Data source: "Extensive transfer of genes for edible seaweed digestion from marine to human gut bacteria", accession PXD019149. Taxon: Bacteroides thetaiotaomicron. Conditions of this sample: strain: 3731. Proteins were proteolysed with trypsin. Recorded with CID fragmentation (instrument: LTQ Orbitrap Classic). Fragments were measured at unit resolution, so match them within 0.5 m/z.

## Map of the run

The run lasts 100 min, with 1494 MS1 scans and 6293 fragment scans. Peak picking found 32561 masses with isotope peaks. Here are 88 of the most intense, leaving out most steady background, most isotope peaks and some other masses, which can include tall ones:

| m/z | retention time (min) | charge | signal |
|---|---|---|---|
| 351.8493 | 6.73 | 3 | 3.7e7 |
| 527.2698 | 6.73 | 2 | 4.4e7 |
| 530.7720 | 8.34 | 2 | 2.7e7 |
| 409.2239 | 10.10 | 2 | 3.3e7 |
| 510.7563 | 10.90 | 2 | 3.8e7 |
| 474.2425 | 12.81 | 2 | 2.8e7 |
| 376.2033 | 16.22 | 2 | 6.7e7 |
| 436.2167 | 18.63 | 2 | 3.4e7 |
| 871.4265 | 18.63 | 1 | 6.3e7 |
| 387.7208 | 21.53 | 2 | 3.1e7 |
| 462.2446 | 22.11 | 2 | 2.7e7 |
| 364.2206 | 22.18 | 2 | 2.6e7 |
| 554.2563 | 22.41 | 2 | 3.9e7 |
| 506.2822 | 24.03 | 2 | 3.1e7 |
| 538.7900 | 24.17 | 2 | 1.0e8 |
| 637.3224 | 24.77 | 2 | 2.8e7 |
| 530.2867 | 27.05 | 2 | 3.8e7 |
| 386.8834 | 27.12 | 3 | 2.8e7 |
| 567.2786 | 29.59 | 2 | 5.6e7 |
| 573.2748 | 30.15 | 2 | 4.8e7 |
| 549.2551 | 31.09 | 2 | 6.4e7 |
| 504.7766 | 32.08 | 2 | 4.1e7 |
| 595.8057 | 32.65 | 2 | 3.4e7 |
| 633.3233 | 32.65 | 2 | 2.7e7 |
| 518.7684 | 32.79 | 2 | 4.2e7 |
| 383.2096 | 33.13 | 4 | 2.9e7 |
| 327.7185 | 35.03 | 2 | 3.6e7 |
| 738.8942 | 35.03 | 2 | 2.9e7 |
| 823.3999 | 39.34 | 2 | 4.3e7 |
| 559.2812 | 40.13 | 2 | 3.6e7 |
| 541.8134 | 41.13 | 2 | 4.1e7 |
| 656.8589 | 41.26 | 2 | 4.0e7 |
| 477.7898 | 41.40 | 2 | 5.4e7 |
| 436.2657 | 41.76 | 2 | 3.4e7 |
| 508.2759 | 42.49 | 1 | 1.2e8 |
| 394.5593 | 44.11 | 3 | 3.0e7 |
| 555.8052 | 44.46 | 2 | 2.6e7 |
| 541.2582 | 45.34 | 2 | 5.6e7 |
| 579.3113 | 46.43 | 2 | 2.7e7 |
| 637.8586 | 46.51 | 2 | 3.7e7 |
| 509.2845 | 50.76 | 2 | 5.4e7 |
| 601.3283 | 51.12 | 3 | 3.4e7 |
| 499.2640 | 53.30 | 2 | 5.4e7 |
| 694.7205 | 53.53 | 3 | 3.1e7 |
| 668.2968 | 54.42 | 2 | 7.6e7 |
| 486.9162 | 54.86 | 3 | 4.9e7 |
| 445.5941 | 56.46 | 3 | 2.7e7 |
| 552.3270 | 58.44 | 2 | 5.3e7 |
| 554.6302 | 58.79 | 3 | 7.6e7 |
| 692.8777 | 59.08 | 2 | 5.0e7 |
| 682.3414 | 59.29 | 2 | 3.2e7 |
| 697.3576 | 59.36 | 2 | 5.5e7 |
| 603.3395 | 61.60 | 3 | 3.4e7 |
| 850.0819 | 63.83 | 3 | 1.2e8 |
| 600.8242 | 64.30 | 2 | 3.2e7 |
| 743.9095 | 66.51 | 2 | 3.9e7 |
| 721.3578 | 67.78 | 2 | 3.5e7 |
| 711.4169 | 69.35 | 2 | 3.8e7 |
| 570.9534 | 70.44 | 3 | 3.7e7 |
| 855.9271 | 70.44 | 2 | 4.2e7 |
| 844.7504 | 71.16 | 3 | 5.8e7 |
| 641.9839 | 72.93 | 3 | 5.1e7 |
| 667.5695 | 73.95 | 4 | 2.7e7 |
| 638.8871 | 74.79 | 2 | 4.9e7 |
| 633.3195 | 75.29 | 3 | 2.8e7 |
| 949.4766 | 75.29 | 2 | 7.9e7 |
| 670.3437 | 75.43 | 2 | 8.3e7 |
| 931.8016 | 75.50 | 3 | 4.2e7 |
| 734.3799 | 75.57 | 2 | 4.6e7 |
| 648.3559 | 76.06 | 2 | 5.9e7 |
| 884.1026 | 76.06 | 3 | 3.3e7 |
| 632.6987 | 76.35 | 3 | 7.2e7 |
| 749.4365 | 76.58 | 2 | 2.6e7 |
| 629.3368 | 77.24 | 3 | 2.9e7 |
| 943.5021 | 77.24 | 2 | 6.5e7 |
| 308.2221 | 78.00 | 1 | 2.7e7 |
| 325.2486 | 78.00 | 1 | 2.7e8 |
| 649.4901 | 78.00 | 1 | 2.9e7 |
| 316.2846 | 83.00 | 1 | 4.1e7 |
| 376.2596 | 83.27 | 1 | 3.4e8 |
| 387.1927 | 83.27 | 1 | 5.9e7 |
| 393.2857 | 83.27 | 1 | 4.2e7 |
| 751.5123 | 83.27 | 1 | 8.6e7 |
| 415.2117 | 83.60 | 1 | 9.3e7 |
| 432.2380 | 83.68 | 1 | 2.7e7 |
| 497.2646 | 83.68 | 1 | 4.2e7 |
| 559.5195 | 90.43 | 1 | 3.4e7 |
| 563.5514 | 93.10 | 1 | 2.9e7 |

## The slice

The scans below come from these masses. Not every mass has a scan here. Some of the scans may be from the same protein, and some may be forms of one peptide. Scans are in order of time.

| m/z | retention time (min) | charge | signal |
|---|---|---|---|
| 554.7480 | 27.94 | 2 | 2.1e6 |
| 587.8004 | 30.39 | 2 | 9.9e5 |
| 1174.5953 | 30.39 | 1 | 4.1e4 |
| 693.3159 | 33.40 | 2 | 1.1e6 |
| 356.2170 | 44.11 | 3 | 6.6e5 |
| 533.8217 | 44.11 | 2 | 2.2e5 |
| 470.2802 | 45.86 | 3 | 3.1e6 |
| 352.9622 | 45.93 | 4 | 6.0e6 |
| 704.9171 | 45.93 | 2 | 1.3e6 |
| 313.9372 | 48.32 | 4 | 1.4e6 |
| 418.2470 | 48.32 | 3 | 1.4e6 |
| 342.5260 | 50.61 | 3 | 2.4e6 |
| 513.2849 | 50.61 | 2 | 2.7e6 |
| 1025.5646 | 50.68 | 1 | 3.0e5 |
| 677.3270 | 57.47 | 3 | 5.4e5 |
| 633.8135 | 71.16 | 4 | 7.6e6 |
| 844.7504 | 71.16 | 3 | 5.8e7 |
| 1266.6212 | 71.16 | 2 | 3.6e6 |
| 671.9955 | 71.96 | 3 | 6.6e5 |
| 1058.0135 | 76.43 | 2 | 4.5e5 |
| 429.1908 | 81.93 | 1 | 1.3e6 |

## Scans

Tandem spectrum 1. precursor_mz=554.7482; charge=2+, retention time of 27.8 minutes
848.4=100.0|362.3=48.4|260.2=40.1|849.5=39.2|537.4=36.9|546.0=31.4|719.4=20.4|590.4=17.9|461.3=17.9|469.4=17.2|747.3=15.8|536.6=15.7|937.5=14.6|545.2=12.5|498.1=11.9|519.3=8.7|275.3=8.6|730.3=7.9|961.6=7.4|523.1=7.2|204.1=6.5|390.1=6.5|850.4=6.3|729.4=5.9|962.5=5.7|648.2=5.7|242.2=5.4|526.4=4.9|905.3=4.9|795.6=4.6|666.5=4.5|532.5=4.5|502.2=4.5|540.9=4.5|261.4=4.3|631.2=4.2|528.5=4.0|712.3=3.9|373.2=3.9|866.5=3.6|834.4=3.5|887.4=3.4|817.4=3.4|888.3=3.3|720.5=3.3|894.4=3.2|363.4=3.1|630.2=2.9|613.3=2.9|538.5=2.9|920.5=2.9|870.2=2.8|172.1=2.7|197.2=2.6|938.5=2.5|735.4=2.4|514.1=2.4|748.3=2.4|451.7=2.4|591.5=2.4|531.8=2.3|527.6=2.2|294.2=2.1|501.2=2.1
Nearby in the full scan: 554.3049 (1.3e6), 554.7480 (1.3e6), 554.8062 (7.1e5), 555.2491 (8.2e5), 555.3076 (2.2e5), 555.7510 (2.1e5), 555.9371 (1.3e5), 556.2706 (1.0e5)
Top hit: EIM(ox)EEAENK
Assignment confidence: 0.60
Peak annotations:
461.3,y4
590.4,y5
719.4,y6
866.5,y7
519.3,b4
648.2,b5
848.4,b7
961.6,y8-H2O
501.2,b4-H2O
362.3,a3
546.0,precursor-H2O++
591.5,y5 isotope
720.5,y6 isotope
849.5,b7 isotope

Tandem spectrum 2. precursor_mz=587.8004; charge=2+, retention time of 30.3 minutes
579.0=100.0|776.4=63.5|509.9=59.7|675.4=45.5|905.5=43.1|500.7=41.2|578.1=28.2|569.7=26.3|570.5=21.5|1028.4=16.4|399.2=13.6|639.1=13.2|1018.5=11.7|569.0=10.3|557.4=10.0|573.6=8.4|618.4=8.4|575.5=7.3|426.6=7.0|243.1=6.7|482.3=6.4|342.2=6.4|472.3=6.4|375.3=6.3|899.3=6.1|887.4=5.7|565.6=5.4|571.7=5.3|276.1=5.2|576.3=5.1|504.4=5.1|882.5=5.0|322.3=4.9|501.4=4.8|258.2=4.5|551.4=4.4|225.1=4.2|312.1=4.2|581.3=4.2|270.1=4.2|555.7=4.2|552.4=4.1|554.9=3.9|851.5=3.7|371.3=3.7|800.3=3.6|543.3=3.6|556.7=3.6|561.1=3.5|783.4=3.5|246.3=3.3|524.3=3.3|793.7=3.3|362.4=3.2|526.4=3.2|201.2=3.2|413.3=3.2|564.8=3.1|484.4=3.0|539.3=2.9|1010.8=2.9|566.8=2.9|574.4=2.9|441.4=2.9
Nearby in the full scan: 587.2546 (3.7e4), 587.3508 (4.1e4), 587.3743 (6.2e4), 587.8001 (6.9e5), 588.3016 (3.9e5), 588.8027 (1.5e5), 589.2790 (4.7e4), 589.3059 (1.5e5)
Top hit: GVLETGNEVEK
Assignment confidence: 0.99
Peak annotations:
276.1,y2
375.3,y3
504.4,y4
618.4,y5
675.4,y6
776.4,y7
905.5,y8
1018.5,y9
509.9,y9++
270.1,b3
399.2,b4
557.4,b6
800.3,b8
1028.4,b10
258.2,y2-H2O
887.4,y8-H2O
482.3,b5-H2O
539.3,b6-H2O
783.4,b8-NH3
882.5,b9-NH3
371.3,a4
472.3,a5
579.0,precursor-H2O++

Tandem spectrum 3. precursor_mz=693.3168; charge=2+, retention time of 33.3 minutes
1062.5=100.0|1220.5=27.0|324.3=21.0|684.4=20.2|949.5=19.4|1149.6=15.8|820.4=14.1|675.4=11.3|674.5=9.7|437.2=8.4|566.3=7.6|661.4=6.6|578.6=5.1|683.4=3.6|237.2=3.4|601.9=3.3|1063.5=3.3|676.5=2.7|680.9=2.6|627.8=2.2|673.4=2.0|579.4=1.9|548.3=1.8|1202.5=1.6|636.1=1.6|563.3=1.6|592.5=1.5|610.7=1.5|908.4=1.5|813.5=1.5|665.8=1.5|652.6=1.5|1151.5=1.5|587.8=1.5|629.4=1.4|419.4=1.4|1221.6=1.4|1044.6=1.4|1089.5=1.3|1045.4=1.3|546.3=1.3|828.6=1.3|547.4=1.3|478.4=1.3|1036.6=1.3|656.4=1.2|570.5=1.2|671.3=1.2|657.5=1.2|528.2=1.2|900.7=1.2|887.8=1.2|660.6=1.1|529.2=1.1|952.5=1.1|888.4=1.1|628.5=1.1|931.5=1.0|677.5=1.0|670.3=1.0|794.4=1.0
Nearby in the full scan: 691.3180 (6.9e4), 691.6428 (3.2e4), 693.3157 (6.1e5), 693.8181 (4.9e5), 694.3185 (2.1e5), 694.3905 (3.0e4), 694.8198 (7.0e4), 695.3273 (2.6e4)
Top hit: YADKNVEEISAM(ox)
Assignment confidence: 0.99
Peak annotations:
237.2,y2
324.3,y3
437.2,y4
566.3,y5
820.4,b7
949.5,b8
1062.5,b9
1149.6,b10
1220.5,b11
673.4,b6-H2O
674.5,b6-NH3
601.9,b11-H2O++
684.4,precursor-H2O++
1063.5,b9 isotope
1221.6,b11 isotope

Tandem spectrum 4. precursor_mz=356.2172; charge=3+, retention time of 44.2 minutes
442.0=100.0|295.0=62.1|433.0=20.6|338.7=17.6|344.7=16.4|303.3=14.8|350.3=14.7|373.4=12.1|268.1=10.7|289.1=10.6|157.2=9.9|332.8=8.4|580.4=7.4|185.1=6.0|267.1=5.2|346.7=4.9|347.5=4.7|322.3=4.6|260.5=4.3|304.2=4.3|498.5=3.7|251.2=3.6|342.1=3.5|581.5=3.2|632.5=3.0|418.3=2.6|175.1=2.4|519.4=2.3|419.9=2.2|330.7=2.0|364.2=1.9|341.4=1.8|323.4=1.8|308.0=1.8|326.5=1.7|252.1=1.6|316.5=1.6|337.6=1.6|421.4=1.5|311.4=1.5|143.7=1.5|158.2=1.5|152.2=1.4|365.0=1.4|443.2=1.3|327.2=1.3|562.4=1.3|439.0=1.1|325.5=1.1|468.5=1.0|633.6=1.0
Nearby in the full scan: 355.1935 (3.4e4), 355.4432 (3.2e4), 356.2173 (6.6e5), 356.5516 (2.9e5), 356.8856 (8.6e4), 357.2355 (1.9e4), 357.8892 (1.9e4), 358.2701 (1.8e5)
Top hit: ALHLLTDKR
Assignment confidence: 0.99
Peak annotations:
175.1,y1
303.3,y2
418.3,y3
519.4,y4
632.5,y5
373.4,y6++
442.0,y7++
295.0,y7+++
498.5,y8++
332.8,y8+++
185.1,b2
322.3,b3
433.0,y7-H2O++
157.2,a2 or y1-H2O
350.3,precursor-H2O+++
633.6,y5 isotope

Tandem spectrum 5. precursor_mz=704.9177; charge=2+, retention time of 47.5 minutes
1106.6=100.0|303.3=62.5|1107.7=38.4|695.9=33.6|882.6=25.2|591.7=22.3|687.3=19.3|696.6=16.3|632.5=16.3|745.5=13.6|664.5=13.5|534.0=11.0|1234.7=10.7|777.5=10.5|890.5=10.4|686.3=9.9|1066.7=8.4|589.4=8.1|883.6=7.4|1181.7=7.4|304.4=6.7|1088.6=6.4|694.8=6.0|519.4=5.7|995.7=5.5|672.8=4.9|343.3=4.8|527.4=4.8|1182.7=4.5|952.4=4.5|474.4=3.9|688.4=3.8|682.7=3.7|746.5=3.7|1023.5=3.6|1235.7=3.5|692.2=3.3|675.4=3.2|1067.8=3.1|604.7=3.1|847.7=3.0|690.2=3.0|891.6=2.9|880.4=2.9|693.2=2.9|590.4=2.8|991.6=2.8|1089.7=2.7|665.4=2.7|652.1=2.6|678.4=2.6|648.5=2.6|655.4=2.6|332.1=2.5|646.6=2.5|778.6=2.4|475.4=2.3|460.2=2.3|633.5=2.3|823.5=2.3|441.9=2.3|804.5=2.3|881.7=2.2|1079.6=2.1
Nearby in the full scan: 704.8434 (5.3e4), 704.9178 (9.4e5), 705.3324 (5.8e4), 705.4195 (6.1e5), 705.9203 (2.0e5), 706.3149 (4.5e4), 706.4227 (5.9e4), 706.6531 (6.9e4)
Compared with scan 4, the neutral mass is about 342.19 Da heavier. Shared peaks include scan 4's y2, y4, y5 and y7++. Shifted by that mass: scan 4's b2 to 527.4 (b5 here), b3 to 664.5 (b6 here).
Top hit: VKDALHLLTDKR
Assignment confidence: 0.99
Peak annotations:
303.3,y2
519.4,y4
632.5,y5
745.5,y6
882.6,y7
441.9,y7++
995.7,y8
1066.7,y9
534.0,y9++
1181.7,y10
591.7,y10++
655.4,y11++
343.3,b3
527.4,b5
664.5,b6
777.5,b7
890.5,b8
991.6,b9
1106.6,b10
1234.7,b11
1088.6,b10-H2O
695.9,precursor-H2O++
633.5,y5 isotope
665.4,b6 isotope
746.5,y6 isotope
778.6,b7 isotope
883.6,y7 isotope
891.6,b8 isotope
1067.8,y9 isotope
1107.7,b10 isotope
1182.7,y10 isotope
1235.7,b11 isotope

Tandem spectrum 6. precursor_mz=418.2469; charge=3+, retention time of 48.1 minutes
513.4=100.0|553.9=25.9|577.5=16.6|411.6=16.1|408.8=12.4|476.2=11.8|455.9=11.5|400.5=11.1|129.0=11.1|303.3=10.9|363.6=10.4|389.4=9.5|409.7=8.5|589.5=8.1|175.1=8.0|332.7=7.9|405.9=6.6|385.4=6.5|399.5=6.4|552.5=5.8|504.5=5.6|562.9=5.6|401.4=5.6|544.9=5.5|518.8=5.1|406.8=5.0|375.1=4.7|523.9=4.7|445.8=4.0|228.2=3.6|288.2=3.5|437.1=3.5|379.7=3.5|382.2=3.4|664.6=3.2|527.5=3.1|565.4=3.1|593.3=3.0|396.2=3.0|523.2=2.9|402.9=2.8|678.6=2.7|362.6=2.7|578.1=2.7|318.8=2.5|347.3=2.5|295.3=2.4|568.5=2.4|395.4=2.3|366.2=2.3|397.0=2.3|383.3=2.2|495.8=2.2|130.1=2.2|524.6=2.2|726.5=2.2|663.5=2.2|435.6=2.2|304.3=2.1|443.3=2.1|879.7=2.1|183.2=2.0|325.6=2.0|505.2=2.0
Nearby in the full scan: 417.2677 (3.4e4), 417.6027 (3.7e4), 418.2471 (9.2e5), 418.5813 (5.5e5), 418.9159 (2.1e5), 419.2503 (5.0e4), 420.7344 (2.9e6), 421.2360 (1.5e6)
Compared with scan 5, the neutral mass is about 156.10 Da lighter. Recurring here: scan 5's b5 and b6. Moved by the same mass, divided by the ion's charge: that scan's y5 to 476.2 (y4 here), y6 to 589.5 (y5 here), y7 to 726.5 (y6 here), y9++ to 455.9 (y8++ here), y10++ to 513.4 (y9++ here).
Top hit: VKDALHLLTDK
Assignment confidence: 0.99
Peak annotations:
476.2,y4
589.5,y5
295.3,y5++
726.5,y6
455.9,y8++
513.4,y9++
577.5,y10++
228.2,b2
527.5,b5
664.6,b6
389.4,b7++
553.9,b10++
411.6,y7-H2O++
363.6,y6++ or y3

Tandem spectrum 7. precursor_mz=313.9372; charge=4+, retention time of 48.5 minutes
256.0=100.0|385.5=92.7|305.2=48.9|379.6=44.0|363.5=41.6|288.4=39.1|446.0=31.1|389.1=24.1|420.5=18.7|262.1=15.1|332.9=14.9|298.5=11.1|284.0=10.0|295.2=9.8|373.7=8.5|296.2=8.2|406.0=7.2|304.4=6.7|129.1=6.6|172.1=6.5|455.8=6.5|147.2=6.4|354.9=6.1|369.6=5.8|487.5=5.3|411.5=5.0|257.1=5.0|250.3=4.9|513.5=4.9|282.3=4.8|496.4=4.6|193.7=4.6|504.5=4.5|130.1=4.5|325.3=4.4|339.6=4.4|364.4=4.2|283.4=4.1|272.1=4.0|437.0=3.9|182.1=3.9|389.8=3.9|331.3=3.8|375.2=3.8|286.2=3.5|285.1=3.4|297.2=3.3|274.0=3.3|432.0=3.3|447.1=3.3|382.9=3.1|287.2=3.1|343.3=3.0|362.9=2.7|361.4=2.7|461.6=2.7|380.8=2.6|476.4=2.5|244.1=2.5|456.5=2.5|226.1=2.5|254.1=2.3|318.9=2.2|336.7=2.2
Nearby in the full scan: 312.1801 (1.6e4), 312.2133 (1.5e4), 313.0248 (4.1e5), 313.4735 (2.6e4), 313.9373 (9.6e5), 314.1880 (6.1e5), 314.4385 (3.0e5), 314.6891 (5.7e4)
Same neutral mass as scan 6, in a different charge state and at about the same time. The peaks in common include that scan's b7++, y4 and y5++.
Top hit: VKDALHLLTDK
Assignment confidence: 0.99
Peak annotations:
147.2,y1
262.1,y2
476.4,y4
295.2,y5++
420.5,y7++
385.5,y10+++
343.3,b3
332.9,b6++
389.1,b7++
446.0,b8++
363.5,y6++ or y3

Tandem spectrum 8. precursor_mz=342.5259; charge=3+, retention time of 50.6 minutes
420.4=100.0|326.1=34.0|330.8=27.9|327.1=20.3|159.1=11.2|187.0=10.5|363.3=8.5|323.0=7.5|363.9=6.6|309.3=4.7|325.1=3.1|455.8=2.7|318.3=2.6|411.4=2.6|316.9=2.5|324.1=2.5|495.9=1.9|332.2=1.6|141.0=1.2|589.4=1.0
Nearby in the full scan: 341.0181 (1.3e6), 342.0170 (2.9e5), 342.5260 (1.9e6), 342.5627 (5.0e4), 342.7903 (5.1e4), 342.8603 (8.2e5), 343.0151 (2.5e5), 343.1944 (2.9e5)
Top hit: DALHLLTDK
Assignment confidence: 0.99
Peak annotations:
363.3,y3
589.4,y5
363.9,y6++
420.4,y7++
455.8,y8++
187.0,b2
411.4,y7-H2O++
159.1,a2

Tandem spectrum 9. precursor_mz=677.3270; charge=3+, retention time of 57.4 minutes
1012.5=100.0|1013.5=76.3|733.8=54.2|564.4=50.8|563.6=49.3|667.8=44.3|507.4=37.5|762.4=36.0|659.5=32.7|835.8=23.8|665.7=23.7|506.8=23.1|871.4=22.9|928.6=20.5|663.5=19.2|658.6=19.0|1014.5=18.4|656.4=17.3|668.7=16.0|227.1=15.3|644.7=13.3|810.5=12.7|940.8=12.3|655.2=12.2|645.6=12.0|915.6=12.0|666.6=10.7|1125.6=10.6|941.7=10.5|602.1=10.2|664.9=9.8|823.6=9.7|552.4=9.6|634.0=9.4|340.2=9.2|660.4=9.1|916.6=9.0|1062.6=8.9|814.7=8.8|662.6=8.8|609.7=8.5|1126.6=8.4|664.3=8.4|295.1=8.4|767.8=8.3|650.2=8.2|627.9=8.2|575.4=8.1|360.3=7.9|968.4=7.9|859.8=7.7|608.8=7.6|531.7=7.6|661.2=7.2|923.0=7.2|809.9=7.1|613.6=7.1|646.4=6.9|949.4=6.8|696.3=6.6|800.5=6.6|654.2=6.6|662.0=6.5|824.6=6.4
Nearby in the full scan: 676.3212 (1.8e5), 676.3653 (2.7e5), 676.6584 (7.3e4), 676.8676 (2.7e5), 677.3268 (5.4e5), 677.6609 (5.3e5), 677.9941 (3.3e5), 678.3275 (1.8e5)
Top hit: YADKNVEEISAM(ox)VGFANR
Assignment confidence: 0.99
Peak annotations:
360.3,y3
507.4,y4
564.4,y5
663.5,y6
810.5,y7
949.4,b8
1062.6,b9
575.4,b10++
733.8,b13++
762.4,b14++
835.8,b15++
871.4,b16++
928.6,b17++
602.1,b11-H2O++
664.3,y6 isotope

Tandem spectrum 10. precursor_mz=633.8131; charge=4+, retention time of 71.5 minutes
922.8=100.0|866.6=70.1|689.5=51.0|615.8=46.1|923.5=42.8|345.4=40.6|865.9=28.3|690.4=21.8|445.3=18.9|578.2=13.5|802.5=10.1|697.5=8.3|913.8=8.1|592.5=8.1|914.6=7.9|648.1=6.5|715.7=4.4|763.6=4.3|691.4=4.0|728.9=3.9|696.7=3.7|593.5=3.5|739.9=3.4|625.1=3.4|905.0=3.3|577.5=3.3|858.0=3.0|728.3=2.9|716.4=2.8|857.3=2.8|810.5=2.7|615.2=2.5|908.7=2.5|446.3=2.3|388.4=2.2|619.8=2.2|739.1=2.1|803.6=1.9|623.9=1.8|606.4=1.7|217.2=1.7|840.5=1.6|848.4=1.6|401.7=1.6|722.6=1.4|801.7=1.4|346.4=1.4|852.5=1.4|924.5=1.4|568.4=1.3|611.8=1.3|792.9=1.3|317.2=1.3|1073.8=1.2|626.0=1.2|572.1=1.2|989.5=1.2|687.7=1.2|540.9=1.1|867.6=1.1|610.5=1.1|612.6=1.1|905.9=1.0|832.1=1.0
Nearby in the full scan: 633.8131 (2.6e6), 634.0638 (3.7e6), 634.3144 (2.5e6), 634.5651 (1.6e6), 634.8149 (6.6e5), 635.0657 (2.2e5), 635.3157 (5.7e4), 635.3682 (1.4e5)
Top hit: IGAGDVTTDQQHTMFQLPFGAAAR
Assignment confidence: 0.90
Peak annotations:
388.4,y4
445.3,y5
592.5,y6
689.5,y7
345.4,y7++
865.9,b16++
922.8,b17++
697.5,b8-H2O
913.8,b17-H2O++
446.3,y5 isotope
593.5,y6 isotope
690.4,y7 isotope

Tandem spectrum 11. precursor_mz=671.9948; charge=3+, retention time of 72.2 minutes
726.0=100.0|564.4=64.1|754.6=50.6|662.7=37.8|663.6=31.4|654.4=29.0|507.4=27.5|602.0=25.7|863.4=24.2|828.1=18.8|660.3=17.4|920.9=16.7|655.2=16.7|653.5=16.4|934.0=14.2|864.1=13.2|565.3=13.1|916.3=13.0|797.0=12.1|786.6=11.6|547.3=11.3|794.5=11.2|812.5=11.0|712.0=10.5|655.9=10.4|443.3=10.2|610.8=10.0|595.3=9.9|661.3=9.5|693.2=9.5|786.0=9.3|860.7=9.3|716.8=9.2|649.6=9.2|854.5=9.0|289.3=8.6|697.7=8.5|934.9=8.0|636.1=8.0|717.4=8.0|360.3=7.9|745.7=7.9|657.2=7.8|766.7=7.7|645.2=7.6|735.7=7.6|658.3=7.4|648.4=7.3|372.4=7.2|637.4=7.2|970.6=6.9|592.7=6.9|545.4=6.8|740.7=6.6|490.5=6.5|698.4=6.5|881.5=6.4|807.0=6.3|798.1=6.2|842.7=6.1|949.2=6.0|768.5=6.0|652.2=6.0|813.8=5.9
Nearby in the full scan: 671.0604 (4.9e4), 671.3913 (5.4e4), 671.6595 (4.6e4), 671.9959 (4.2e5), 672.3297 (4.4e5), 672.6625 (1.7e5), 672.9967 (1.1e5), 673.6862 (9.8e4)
Relative to scan 9, the neutral mass is about 16.00 Da lighter. Recurring here: scan 9's y3, y4 and y5. Moved by the same mass, divided by the ion's charge: scan 9's b13++ to 726.0, b14++ to 754.6, b15++ to 828.1, b16++ to 863.4, b17++ to 920.9.
Top hit: YADKNVEEISAMVGFANR
Assignment confidence: 0.99
Peak annotations:
289.3,y2
360.3,y3
507.4,y4
564.4,y5
794.5,y7
662.7,y12++
712.0,y13++
610.8,b11++
726.0,b13++
754.6,b14++
828.1,b15++
863.4,b16++
920.9,b17++
547.3,y5-NH3
602.0,b11-H2O++
854.5,b16-H2O++
565.3,y5 isotope

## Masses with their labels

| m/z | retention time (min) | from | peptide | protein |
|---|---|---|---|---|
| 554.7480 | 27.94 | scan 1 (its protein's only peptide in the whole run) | EIM(ox)EEAENK (uncertain) | ybeY, if the peptide is right (rests on one peptide) |
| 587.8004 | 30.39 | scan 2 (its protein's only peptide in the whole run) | GVLETGNEVEK | Flavodoxin family protein (A0A943HP04) (rests on one peptide) |
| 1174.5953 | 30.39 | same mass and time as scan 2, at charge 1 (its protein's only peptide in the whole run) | GVLETGNEVEK | Flavodoxin family protein (A0A943HP04) (rests on one peptide) |
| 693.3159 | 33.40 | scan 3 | YADKNVEEISAM(ox) | AraC family transcriptional regulator (A0A0P0F2J8) |
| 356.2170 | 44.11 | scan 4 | ALHLLTDKR | AraC family transcriptional regulator (A0A0P0F2J8) |
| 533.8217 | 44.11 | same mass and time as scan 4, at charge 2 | ALHLLTDKR | AraC family transcriptional regulator (A0A0P0F2J8) |
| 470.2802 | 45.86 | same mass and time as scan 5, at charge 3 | VKDALHLLTDKR | AraC family transcriptional regulator (A0A0P0F2J8) |
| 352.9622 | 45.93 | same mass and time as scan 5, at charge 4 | VKDALHLLTDKR | AraC family transcriptional regulator (A0A0P0F2J8) |
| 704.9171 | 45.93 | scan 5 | VKDALHLLTDKR | AraC family transcriptional regulator (A0A0P0F2J8) |
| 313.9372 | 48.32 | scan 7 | VKDALHLLTDK | AraC family transcriptional regulator (A0A0P0F2J8) |
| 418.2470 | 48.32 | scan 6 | VKDALHLLTDK | AraC family transcriptional regulator (A0A0P0F2J8) |
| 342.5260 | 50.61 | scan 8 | DALHLLTDK | AraC family transcriptional regulator (A0A0P0F2J8) |
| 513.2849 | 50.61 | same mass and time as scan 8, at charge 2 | DALHLLTDK | AraC family transcriptional regulator (A0A0P0F2J8) |
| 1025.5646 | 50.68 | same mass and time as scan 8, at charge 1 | DALHLLTDK | AraC family transcriptional regulator (A0A0P0F2J8) |
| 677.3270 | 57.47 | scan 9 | YADKNVEEISAM(ox)VGFANR | AraC family transcriptional regulator (A0A0P0F2J8) |
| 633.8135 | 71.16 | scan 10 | IGAGDVTTDQQHTMFQLPFGAAAR | Porin family protein (A0A0P0FET4) |
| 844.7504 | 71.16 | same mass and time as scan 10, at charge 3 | IGAGDVTTDQQHTMFQLPFGAAAR | Porin family protein (A0A0P0FET4) |
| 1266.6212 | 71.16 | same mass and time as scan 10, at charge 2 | IGAGDVTTDQQHTMFQLPFGAAAR | Porin family protein (A0A0P0FET4) |
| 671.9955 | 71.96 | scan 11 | YADKNVEEISAMVGFANR | AraC family transcriptional regulator (A0A0P0F2J8) |
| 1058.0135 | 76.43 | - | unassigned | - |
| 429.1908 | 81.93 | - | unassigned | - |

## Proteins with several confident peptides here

- Scans 3, 4, 5, 6, 7, 8, 9 and 11: 6 peptides of AraC family transcriptional regulator (BatF92_31980, A0A0P0F2J8). These scans cover residues 98-127 of its 154 residues.